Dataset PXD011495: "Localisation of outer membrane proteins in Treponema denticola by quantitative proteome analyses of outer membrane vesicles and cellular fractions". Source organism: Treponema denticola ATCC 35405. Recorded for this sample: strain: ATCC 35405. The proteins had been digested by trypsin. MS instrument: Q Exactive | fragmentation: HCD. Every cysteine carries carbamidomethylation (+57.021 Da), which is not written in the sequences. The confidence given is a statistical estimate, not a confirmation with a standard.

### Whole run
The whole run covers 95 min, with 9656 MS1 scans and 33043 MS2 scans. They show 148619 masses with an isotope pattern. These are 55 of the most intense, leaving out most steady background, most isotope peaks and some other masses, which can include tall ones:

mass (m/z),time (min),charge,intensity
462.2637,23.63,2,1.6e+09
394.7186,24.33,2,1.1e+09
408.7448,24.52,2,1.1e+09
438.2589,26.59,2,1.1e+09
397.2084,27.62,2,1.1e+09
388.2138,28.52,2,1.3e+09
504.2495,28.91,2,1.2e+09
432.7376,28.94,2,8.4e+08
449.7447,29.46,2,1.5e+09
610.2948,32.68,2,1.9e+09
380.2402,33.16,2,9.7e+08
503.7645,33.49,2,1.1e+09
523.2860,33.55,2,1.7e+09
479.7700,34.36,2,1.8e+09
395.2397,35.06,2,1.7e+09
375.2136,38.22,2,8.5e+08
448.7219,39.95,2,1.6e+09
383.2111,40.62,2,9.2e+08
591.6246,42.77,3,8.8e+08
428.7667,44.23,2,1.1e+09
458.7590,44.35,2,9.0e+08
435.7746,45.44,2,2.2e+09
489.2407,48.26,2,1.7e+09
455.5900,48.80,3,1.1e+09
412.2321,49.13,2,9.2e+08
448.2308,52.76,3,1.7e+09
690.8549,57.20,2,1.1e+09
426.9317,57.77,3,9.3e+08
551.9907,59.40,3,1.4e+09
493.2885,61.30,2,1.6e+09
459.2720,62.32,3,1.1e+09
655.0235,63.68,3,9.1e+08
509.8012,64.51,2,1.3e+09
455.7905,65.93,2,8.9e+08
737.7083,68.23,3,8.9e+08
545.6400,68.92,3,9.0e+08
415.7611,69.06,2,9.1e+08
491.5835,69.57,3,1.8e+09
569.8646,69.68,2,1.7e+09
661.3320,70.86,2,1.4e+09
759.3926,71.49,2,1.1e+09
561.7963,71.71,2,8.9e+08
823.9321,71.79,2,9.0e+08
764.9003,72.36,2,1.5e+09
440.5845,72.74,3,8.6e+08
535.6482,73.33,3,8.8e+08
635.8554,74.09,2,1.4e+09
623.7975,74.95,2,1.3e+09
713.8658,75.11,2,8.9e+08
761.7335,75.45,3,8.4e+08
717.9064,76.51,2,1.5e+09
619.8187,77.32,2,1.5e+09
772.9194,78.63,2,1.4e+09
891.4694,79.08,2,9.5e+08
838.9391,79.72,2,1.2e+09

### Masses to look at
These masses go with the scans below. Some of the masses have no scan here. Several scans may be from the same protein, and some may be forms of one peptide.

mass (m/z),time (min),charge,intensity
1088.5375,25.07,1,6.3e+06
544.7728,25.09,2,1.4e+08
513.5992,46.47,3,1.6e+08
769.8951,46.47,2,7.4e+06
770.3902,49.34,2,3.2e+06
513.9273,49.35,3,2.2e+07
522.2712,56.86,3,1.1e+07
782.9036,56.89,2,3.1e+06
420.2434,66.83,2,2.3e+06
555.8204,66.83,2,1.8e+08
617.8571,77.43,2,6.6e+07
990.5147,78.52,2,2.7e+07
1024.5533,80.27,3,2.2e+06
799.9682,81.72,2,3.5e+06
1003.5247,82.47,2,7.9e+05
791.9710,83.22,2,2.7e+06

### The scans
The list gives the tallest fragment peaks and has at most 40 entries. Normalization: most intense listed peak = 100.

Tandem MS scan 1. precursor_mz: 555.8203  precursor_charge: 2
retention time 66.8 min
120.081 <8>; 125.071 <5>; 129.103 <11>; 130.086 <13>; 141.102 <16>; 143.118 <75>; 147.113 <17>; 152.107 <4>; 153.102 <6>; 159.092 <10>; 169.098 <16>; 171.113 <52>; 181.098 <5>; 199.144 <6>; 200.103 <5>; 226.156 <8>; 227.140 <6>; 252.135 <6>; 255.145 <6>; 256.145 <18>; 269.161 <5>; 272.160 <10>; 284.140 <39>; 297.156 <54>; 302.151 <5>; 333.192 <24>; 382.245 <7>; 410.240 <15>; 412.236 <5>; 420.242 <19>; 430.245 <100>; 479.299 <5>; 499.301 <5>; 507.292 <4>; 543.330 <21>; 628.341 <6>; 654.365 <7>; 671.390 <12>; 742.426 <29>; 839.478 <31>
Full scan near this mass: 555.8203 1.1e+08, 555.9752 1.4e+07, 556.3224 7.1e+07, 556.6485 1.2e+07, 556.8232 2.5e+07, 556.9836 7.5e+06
What it could be:
1. GLTPAQLPWK, probability 99%
From: Glyceraldehyde-3-phosphate dehydrogenase (gap, Q73MM0)
Explained peaks:
120.081 <8> (unassigned); 125.071 <5> (unassigned); 129.103 <11> (y1-H2O); 130.086 <13> (y1-NH3); 141.102 <16> (internal PA-CO); 143.118 <75> (a2); 147.113 <17> (y1); 152.107 <4> (unassigned); 153.102 <6> (b2-H2O); 159.092 <10> (imm(W)); 169.098 <16> (internal PA); 171.113 <52> (b2); 181.098 <5> (unassigned); 199.144 <6> (unassigned); 200.103 <5> (internal AQ); 226.156 <8> (unassigned); 227.140 <6> (unassigned); 252.135 <6> (unassigned); 255.145 <6> (unassigned); 256.145 <18> (internal PW-CO); 269.161 <5> (unassigned); 272.160 <10> (b3); 284.140 <39> (internal PW); 297.156 <54> (internal PAQ); 302.151 <5> (unassigned); 333.192 <24> (y2); 382.245 <7> (unassigned); 410.240 <15> (internal PAQL); 412.236 <5> (y3-H2O); 420.242 <19> (y7^2); 430.245 <100> (y3); 479.299 <5> (unassigned); 499.301 <5> (unassigned); 507.292 <4> (internal PAQLP); 543.330 <21> (y4); 628.341 <6> (unassigned); 654.365 <7> (y5-NH3); 671.390 <12> (y5); 742.426 <29> (y6); 839.478 <31> (y7)

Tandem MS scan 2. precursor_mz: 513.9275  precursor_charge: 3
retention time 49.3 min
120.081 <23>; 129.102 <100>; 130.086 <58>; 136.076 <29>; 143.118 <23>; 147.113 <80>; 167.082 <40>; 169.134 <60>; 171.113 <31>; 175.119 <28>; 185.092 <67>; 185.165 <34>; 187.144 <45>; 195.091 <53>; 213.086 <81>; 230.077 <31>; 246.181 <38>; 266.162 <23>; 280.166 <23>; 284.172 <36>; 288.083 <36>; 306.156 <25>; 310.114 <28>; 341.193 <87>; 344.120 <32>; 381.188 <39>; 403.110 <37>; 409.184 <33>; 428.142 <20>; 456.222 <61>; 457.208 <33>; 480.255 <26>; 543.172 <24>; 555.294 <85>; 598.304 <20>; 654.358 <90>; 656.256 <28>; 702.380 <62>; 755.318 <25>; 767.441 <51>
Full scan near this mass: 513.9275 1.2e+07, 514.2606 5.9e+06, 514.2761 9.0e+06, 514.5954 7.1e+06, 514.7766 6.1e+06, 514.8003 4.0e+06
What it could be:
1. IGTDGDDVLVVN(+0.98)GHK, probability 99%
From: Glyceraldehyde-3-phosphate dehydrogenase (gap, Q73MM0)
Explained peaks:
120.081 <23> (unassigned); 129.102 <100> (y1-H2O); 130.086 <58> (y1-NH3); 136.076 <29> (unassigned); 143.118 <23> (a2); 147.113 <80> (y1); 167.082 <40> (unassigned); 169.134 <60> (unassigned); 171.113 <31> (b2); 175.119 <28> (unassigned); 185.092 <67> (unassigned); 185.165 <34> (unassigned); 187.144 <45> (unassigned); 195.091 <53> (unassigned); 213.086 <81> (unassigned); 230.077 <31> (unassigned); 246.181 <38> (unassigned); 266.162 <23> (y2-H2O); 280.166 <23> (unassigned); 284.172 <36> (y2); 288.083 <36> (internal DGD); 306.156 <25> (unassigned); 310.114 <28> (internal N(+0.98)GH); 341.193 <87> (y3); 344.120 <32> (unassigned); 381.188 <39> (unassigned); 403.110 <37> (internal DGDD); 409.184 <33> (internal VN(+0.98)GH); 428.142 <20> (unassigned); 456.222 <61> (y4); 457.208 <33> (unassigned); 480.255 <26> (unassigned); 543.172 <24> (unassigned); 555.294 <85> (y5); 598.304 <20> (unassigned); 654.358 <90> (y6); 656.256 <28> (b7-H2O); 702.380 <62> (unassigned); 755.318 <25> (b8-H2O); 767.441 <51> (y7)

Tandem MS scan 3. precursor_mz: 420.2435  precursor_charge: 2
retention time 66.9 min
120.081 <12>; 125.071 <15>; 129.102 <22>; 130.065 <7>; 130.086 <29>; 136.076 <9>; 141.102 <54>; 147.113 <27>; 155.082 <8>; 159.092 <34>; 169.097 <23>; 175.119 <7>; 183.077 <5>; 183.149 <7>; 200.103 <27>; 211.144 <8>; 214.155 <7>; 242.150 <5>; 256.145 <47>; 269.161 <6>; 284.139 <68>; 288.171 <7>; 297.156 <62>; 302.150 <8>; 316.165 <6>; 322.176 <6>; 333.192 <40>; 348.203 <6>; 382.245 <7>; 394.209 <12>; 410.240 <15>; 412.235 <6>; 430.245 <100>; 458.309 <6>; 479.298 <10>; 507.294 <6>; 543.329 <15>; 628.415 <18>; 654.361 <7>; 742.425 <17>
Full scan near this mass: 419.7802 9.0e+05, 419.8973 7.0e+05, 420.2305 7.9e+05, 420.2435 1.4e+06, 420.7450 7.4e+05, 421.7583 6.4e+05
Compared with scan 1, this peptide measures about 271.15 Da lighter. The two peak together, so the shorter may have broken off the longer in the ion source. Recurring here: scan 1's y1, y2, y3, y4 and y6.
What it could be:
1. PAQLPWK, probability 99%
From: Glyceraldehyde-3-phosphate dehydrogenase (gap, Q73MM0)
Explained peaks:
120.081 <12> (unassigned); 125.071 <15> (unassigned); 129.102 <22> (y1-H2O); 130.065 <7> (unassigned); 130.086 <29> (y1-NH3); 136.076 <9> (unassigned); 141.102 <54> (a2); 147.113 <27> (y1); 155.082 <8> (unassigned); 159.092 <34> (imm(W)); 169.097 <23> (b2); 175.119 <7> (unassigned); 183.077 <5> (unassigned); 183.149 <7> (internal LP-CO); 200.103 <27> (internal AQ); 211.144 <8> (internal LP); 214.155 <7> (internal QL-CO); 242.150 <5> (internal QL); 256.145 <47> (internal PW-CO); 269.161 <6> (a3); 284.139 <68> (internal PW); 288.171 <7> (unassigned); 297.156 <62> (b3); 302.150 <8> (unassigned); 316.165 <6> (y2-NH3); 322.176 <6> (unassigned); 333.192 <40> (y2); 348.203 <6> (unassigned); 382.245 <7> (a4); 394.209 <12> (unassigned); 410.240 <15> (b4); 412.235 <6> (y3-H2O); 430.245 <100> (y3); 458.309 <6> (unassigned); 479.298 <10> (a5); 507.294 <6> (b5); 543.329 <15> (y4); 628.415 <18> (unassigned); 654.361 <7> (y5-NH3); 742.425 <17> (y6)

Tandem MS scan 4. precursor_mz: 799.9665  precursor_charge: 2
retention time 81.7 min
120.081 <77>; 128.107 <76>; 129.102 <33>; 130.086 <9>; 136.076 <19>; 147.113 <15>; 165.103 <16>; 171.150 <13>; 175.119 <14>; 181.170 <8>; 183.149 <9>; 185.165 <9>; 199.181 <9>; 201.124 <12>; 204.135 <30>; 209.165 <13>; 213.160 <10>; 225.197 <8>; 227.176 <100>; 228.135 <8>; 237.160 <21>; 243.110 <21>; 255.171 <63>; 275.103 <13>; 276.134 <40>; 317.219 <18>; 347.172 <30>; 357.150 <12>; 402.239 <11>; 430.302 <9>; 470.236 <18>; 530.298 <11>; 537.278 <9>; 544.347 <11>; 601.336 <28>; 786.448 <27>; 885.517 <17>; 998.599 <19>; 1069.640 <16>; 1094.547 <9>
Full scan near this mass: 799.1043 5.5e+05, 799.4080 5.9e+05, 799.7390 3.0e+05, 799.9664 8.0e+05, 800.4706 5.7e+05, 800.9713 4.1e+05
What it could be:
1. (+42.01)-LVFQALVNQNLLGK, probability 85%
2. anything else, probability 15%
From: Glyceraldehyde-3-phosphate dehydrogenase (gap, Q73MM0)
Explained peaks:
120.081 <77> (imm(F)); 128.107 <76> (a1); 129.102 <33> (y1-H2O); 130.086 <9> (y1-NH3); 136.076 <19> (unassigned); 147.113 <15> (y1); 165.103 <16> (unassigned); 171.150 <13> (unassigned); 175.119 <14> (unassigned); 181.170 <8> (unassigned); 183.149 <9> (unassigned); 185.165 <9> (internal LV-CO); 199.181 <9> (unassigned); 201.124 <12> (unassigned); 204.135 <30> (y2); 209.165 <13> (unassigned); 213.160 <10> (internal LV); 225.197 <8> (unassigned); 227.176 <100> (a2); 228.135 <8> (internal NL); 237.160 <21> (b2-H2O); 243.110 <21> (internal NQ); 255.171 <63> (b2); 275.103 <13> (unassigned); 276.134 <40> (internal FQ); 317.219 <18> (y3); 347.172 <30> (internal FQA); 357.150 <12> (internal NQN); 402.239 <11> (b3); 430.302 <9> (y4); 470.236 <18> (internal NQNL); 530.298 <11> (b4); 537.278 <9> (unassigned); 544.347 <11> (y5); 601.336 <28> (b5); 786.448 <27> (y7); 885.517 <17> (y8); 998.599 <19> (y9); 1069.640 <16> (y10); 1094.547 <9> (unassigned)

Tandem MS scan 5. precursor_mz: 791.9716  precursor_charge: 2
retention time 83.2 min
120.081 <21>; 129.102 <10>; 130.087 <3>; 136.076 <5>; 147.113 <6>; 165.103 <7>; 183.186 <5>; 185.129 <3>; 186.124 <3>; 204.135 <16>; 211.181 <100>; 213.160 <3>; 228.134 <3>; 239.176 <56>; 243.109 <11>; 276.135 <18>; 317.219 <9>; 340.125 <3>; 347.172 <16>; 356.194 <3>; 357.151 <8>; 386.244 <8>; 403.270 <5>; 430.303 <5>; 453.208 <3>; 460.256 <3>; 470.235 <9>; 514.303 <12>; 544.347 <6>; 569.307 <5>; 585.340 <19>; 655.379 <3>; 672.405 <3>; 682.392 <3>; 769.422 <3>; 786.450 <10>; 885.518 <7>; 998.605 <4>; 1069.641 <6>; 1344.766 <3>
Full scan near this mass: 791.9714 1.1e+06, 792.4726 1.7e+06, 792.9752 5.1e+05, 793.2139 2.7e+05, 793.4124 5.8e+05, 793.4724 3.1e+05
Against scan 4, the neutral mass is about 15.99 Da lighter. Shared peaks include scan 4's y2, y3, y4, y5, y7, y8, y9 and y10. Shifted by that mass: scan 4's b2 to 239.18, b3 to 386.24, b4 to 514.30, b5 to 585.34.
What it could be:
1. (+26.02)-LVFQALVNQNLLGK, probability 90%
From: Glyceraldehyde-3-phosphate dehydrogenase (gap, Q73MM0)
Explained peaks:
120.081 <21> (imm(F)); 129.102 <10> (y1-H2O); 130.087 <3> (y1-NH3); 136.076 <5> (unassigned); 147.113 <6> (y1); 165.103 <7> (unassigned); 183.186 <5> (unassigned); 185.129 <3> (internal AL); 186.124 <3> (y2-H2O); 204.135 <16> (y2); 211.181 <100> (a2); 213.160 <3> (internal LV); 228.134 <3> (internal NL); 239.176 <56> (b2); 243.109 <11> (internal NQ); 276.135 <18> (internal FQ); 317.219 <9> (y3); 340.125 <3> (unassigned); 347.172 <16> (internal FQA); 356.194 <3> (internal QNL); 357.151 <8> (internal NQN); 386.244 <8> (b3); 403.270 <5> (unassigned); 430.303 <5> (y4); 453.208 <3> (unassigned); 460.256 <3> (internal FQAL); 470.235 <9> (internal NQNL); 514.303 <12> (b4); 544.347 <6> (y5); 569.307 <5> (unassigned); 585.340 <19> (b5); 655.379 <3> (y6-NH3); 672.405 <3> (y6); 682.392 <3> (unassigned); 769.422 <3> (y7-NH3); 786.450 <10> (y7); 885.518 <7> (y8); 998.605 <4> (y9); 1069.641 <6> (y10); 1344.766 <3> (y12)

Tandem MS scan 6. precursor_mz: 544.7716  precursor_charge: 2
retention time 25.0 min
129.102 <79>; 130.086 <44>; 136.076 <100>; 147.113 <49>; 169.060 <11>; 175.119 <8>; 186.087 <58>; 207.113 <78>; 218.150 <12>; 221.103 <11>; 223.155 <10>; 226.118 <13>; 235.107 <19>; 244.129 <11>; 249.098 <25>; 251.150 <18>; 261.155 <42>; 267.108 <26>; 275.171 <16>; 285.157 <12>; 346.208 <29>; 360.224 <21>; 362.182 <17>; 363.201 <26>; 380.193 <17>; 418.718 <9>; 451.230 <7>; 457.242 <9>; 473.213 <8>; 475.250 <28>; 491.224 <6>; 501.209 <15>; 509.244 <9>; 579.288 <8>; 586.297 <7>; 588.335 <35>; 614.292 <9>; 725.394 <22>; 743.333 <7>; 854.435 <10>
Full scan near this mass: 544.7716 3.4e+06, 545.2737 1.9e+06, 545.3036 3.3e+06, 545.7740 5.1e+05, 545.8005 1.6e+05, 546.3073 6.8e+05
What it could be:
1. AYEHLEAGAK, probability 99%
From: Glyceraldehyde-3-phosphate dehydrogenase (gap, Q73MM0)
Explained peaks:
129.102 <79> (y1-H2O); 130.086 <44> (y1-NH3); 136.076 <100> (imm(Y)); 147.113 <49> (y1); 169.060 <11> (unassigned); 175.119 <8> (unassigned); 186.087 <58> (unassigned); 207.113 <78> (a2); 218.150 <12> (y2); 221.103 <11> (unassigned); 223.155 <10> (internal HL-CO); 226.118 <13> (unassigned); 235.107 <19> (b2); 244.129 <11> (unassigned); 249.098 <25> (internal EH-H2O); 251.150 <18> (internal HL); 261.155 <42> (unassigned); 267.108 <26> (internal EH); 275.171 <16> (y3); 285.157 <12> (unassigned); 346.208 <29> (y4); 360.224 <21> (unassigned); 362.182 <17> (internal EHL-H2O); 363.201 <26> (y7^2); 380.193 <17> (internal EHL); 418.718 <9> (y8-H2O^2); 451.230 <7> (internal HLEA); 457.242 <9> (y5-H2O); 473.213 <8> (a4); 475.250 <28> (y5); 491.224 <6> (unassigned); 501.209 <15> (b4); 509.244 <9> (unassigned); 579.288 <8> (unassigned); 586.297 <7> (a5); 588.335 <35> (y6); 614.292 <9> (b5); 725.394 <22> (y7); 743.333 <7> (b6); 854.435 <10> (y8)

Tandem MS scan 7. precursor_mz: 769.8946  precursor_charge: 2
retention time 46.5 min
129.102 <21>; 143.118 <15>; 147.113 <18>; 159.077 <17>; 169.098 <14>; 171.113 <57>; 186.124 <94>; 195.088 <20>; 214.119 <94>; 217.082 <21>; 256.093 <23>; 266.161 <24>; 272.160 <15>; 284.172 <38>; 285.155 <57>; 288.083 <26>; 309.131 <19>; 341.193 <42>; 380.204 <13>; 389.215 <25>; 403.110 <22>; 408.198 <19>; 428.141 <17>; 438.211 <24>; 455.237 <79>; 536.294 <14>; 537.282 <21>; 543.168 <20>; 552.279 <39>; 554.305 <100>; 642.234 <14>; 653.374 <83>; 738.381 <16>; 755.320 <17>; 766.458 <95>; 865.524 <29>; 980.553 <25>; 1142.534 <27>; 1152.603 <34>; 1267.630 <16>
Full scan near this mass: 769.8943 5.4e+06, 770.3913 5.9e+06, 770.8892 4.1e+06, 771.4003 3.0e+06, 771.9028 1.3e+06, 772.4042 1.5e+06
Relative to scan 2, the neutral mass is about 0.99 Da lighter. Shared peaks include scan 2's b2, y1, y2 and y3. Shifted by that mass: that scan's y4 to 455.24, y5 to 554.31, y6 to 653.37, y7 to 766.46.
What it could be:
1. IGTDGDDVLVVNGHK, probability 99%
From: Glyceraldehyde-3-phosphate dehydrogenase (gap, Q73MM0)
Explained peaks:
129.102 <21> (y1-H2O); 143.118 <15> (a2); 147.113 <18> (y1); 159.077 <17> (internal GT); 169.098 <14> (unassigned); 171.113 <57> (b2); 186.124 <94> (internal VN-CO); 195.088 <20> (internal GH); 214.119 <94> (internal VN); 217.082 <21> (internal TD); 256.093 <23> (unassigned); 266.161 <24> (y2-H2O); 272.160 <15> (b3); 284.172 <38> (y2); 285.155 <57> (unassigned); 288.083 <26> (internal DGD); 309.131 <19> (internal NGH); 341.193 <42> (y3); 380.204 <13> (unassigned); 389.215 <25> (unassigned); 403.110 <22> (internal DGDD); 408.198 <19> (internal VNGH); 428.141 <17> (unassigned); 438.211 <24> (y4-NH3); 455.237 <79> (y4); 536.294 <14> (unassigned); 537.282 <21> (y5-NH3); 543.168 <20> (unassigned); 552.279 <39> (unassigned); 554.305 <100> (y5); 642.234 <14> (unassigned); 653.374 <83> (y6); 738.381 <16> (unassigned); 755.320 <17> (b8-H2O); 766.458 <95> (y7); 865.524 <29> (y8); 980.553 <25> (y9); 1142.534 <27> (unassigned); 1152.603 <34> (y11); 1267.630 <16> (y12)

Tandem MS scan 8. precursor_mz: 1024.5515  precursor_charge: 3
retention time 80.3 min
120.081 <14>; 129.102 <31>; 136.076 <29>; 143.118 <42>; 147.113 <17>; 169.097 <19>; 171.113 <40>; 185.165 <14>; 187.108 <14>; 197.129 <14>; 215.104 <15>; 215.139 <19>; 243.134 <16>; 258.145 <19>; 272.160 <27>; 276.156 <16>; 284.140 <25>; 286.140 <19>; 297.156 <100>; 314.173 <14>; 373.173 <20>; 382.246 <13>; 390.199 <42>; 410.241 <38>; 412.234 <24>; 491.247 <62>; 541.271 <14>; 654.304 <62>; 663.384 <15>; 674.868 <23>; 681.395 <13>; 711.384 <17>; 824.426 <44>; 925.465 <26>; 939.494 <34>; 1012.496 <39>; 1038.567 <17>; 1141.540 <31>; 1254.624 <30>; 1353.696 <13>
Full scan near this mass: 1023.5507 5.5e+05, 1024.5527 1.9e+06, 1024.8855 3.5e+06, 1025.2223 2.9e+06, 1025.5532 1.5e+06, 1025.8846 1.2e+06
Compared with scan 1, the neutral mass is about 1961.01 Da heavier. Recurring here: scan 1's b2, b3 and y1.
What it could be:
1. GLTPAQLPWKELGIDVVIESTGIYTNEK, probability 99%
From: Glyceraldehyde-3-phosphate dehydrogenase (gap, Q73MM0)
Explained peaks:
120.081 <14> (unassigned); 129.102 <31> (y1-H2O); 136.076 <29> (imm(Y)); 143.118 <42> (a2); 147.113 <17> (y1); 169.097 <19> (internal PA); 171.113 <40> (b2); 185.165 <14> (unassigned); 187.108 <14> (internal DV-CO); 197.129 <14> (internal LT-H2O); 215.104 <15> (internal DV); 215.139 <19> (internal LT); 243.134 <16> (internal EL); 258.145 <19> (y2-H2O); 272.160 <27> (b3); 276.156 <16> (y2); 284.140 <25> (internal PW); 286.140 <19> (internal GID); 297.156 <100> (internal PAQ); 314.173 <14> (internal DVV); 373.173 <20> (y3-NH3); 382.246 <13> (unassigned); 390.199 <42> (y3); 410.241 <38> (internal PAQL); 412.234 <24> (internal PWK); 491.247 <62> (y4); 541.271 <14> (unassigned); 654.304 <62> (unassigned); 663.384 <15> (b7-H2O); 674.868 <23> (unassigned); 681.395 <13> (b7); 711.384 <17> (internal PWKELG); 824.426 <44> (unassigned); 925.465 <26> (y8); 939.494 <34> (unassigned); 1012.496 <39> (y9); 1038.567 <17> (unassigned); 1141.540 <31> (y10); 1254.624 <30> (y11); 1353.696 <13> (y12)

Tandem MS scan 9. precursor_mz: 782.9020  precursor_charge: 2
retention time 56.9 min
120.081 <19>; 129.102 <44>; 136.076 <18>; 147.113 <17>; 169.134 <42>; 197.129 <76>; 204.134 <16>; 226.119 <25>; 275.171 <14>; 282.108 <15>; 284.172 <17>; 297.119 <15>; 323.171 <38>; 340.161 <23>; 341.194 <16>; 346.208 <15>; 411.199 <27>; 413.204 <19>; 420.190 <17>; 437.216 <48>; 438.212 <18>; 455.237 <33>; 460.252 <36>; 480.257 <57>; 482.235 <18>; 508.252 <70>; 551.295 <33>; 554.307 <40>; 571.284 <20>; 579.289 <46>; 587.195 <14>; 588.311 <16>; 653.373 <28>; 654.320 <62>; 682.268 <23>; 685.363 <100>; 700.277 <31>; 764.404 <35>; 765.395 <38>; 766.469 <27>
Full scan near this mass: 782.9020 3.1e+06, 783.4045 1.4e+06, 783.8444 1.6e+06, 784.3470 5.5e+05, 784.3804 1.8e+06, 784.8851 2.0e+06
Against scan 7, this peptide measures about 26.01 Da heavier. Shared peaks include scan 7's y1, y2, y3, y4, y5 and y6. Shifted by that mass: that scan's b2 to 197.13.
What it could be:
1. (+26.02)-IGTDGDDVLVVNGHK, probability 85%
2. anything else, probability 15%
From: Glyceraldehyde-3-phosphate dehydrogenase (gap, Q73MM0)
Explained peaks:
120.081 <19> (unassigned); 129.102 <44> (y1-H2O); 136.076 <18> (unassigned); 147.113 <17> (y1); 169.134 <42> (a2); 197.129 <76> (b2); 204.134 <16> (unassigned); 226.119 <25> (unassigned); 275.171 <14> (unassigned); 282.108 <15> (unassigned); 284.172 <17> (y2); 297.119 <15> (unassigned); 323.171 <38> (unassigned); 340.161 <23> (unassigned); 341.194 <16> (y3); 346.208 <15> (unassigned); 411.199 <27> (unassigned); 413.204 <19> (b4); 420.190 <17> (unassigned); 437.216 <48> (unassigned); 438.212 <18> (y4-NH3); 455.237 <33> (y4); 460.252 <36> (unassigned); 480.257 <57> (unassigned); 482.235 <18> (unassigned); 508.252 <70> (unassigned); 551.295 <33> (unassigned); 554.307 <40> (y5); 571.284 <20> (unassigned); 579.289 <46> (unassigned); 587.195 <14> (unassigned); 588.311 <16> (unassigned); 653.373 <28> (y6); 654.320 <62> (unassigned); 682.268 <23> (b7-H2O); 685.363 <100> (unassigned); 700.277 <31> (b7); 764.404 <35> (unassigned); 765.395 <38> (unassigned); 766.469 <27> (unassigned)

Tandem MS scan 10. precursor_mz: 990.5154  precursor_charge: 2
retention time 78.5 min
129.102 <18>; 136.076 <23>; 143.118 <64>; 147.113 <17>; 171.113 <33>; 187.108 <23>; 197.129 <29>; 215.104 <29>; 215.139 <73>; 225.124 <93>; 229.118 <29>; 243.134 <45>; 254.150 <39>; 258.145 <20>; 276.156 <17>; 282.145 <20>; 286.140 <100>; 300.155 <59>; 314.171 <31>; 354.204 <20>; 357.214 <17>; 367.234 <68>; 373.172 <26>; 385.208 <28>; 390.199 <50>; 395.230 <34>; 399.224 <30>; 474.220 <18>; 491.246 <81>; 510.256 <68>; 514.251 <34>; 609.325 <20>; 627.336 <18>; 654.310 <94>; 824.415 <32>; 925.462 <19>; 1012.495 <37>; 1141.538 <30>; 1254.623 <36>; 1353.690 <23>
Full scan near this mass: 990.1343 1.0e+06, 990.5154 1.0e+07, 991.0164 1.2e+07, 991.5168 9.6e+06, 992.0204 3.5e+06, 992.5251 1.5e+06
Relative to scan 8, the neutral mass is about 1091.62 Da lighter. The peaks in common include scan 8's y2, y3, y4, y8, y9, y10, y11 and y12.
What it could be:
1. ELGIDVVIESTGIYTNEK, probability 99%
From: Glyceraldehyde-3-phosphate dehydrogenase (gap, Q73MM0)
Explained peaks:
129.102 <18> (y1-H2O); 136.076 <23> (imm(Y)); 143.118 <64> (internal LG-CO); 147.113 <17> (y1); 171.113 <33> (internal LG); 187.108 <23> (internal DV-CO); 197.129 <29> (unassigned); 215.104 <29> (internal DV); 215.139 <73> (a2); 225.124 <93> (b2-H2O); 229.118 <29> (internal ID); 243.134 <45> (b2); 254.150 <39> (unassigned); 258.145 <20> (y2-H2O); 276.156 <17> (y2); 282.145 <20> (b3-H2O); 286.140 <100> (internal GID); 300.155 <59> (b3); 314.171 <31> (internal DVV); 354.204 <20> (unassigned); 357.214 <17> (unassigned); 367.234 <68> (unassigned); 373.172 <26> (y3-NH3); 385.208 <28> (internal GIDV); 390.199 <50> (y3); 395.230 <34> (b4-H2O); 399.224 <30> (internal LGID); 474.220 <18> (y4-NH3); 491.246 <81> (y4); 510.256 <68> (b5-H2O); 514.251 <34> (unassigned); 609.325 <20> (b6-H2O); 627.336 <18> (b6); 654.310 <94> (y5); 824.415 <32> (y7); 925.462 <19> (y8); 1012.495 <37> (y9); 1141.538 <30> (y10); 1254.623 <36> (y11); 1353.690 <23> (y12)

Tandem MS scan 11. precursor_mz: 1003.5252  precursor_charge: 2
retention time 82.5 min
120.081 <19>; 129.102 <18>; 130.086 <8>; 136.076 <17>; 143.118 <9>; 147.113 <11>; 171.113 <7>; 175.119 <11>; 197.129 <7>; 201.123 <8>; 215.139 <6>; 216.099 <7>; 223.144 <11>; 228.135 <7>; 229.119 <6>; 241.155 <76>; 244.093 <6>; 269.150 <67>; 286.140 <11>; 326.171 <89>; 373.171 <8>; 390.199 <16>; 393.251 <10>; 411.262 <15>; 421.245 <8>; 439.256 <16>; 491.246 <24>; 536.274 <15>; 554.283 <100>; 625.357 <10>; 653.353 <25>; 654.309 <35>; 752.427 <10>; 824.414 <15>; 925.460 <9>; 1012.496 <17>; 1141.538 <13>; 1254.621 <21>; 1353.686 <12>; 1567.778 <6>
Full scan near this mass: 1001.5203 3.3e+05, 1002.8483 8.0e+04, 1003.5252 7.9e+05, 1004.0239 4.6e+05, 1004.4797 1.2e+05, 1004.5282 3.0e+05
Against scan 10, this peptide measures about 26.02 Da heavier. Recurring here: scan 10's y4, y5, y7, y8, y9, y10, y11 and y12. Moved by the same mass: scan 10's b2 to 269.15, b3 to 326.17, b6 to 653.35.
What it could be:
1. (+26.02)-ELGIDVVIESTGIYTNEK, probability 90%
From: Glyceraldehyde-3-phosphate dehydrogenase (gap, Q73MM0)
Explained peaks:
120.081 <19> (unassigned); 129.102 <18> (y1-H2O); 130.086 <8> (y1-NH3); 136.076 <17> (imm(Y)); 143.118 <9> (internal LG-CO); 147.113 <11> (y1); 171.113 <7> (internal LG); 175.119 <11> (unassigned); 197.129 <7> (unassigned); 201.123 <8> (internal ID-CO); 215.139 <6> (unassigned); 216.099 <7> (internal TN); 223.144 <11> (unassigned); 228.135 <7> (unassigned); 229.119 <6> (internal ID); 241.155 <76> (a2); 244.093 <6> (internal NE); 269.150 <67> (b2); 286.140 <11> (internal GID); 326.171 <89> (b3); 373.171 <8> (y3-NH3); 390.199 <16> (y3); 393.251 <10> (unassigned); 411.262 <15> (a4); 421.245 <8> (b4-H2O); 439.256 <16> (b4); 491.246 <24> (y4); 536.274 <15> (b5-H2O); 554.283 <100> (b5); 625.357 <10> (a6); 653.353 <25> (b6); 654.309 <35> (y5); 752.427 <10> (unassigned); 824.414 <15> (y7); 925.460 <9> (y8); 1012.496 <17> (y9); 1141.538 <13> (y10); 1254.621 <21> (y11); 1353.686 <12> (y12); 1567.778 <6> (y14)

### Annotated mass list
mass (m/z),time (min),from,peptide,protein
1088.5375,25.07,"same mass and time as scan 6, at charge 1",AYEHLEAGAK,gap
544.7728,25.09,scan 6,AYEHLEAGAK,gap
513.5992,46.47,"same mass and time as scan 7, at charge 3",IGTDGDDVLVVNGHK,gap
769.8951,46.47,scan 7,IGTDGDDVLVVNGHK,gap
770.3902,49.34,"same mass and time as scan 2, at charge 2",IGTDGDDVLVVN(+0.98)GHK,gap
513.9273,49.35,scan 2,IGTDGDDVLVVN(+0.98)GHK,gap
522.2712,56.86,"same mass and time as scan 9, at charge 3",(+26.02)-IGTDGDDVLVVNGHK,gap
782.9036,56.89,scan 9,(+26.02)-IGTDGDDVLVVNGHK,gap
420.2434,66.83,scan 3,PAQLPWK,gap
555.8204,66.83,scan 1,GLTPAQLPWK,gap
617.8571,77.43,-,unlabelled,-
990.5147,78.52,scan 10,ELGIDVVIESTGIYTNEK,gap
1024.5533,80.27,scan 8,GLTPAQLPWKELGIDVVIESTGIYTNEK,gap
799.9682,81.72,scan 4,(+42.01)-LVFQALVNQNLLGK,gap
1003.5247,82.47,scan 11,(+26.02)-ELGIDVVIESTGIYTNEK,gap
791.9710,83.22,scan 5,(+26.02)-LVFQALVNQNLLGK,gap

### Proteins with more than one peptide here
- Scans 1, 2, 3, 4, 5, 6, 7, 8, 9, 10 and 11: 7 peptides of Glyceraldehyde-3-phosphate dehydrogenase (gap, Q73MM0). These scans cover residues 14-27, 62-76 and 84-121 of its 349 residues.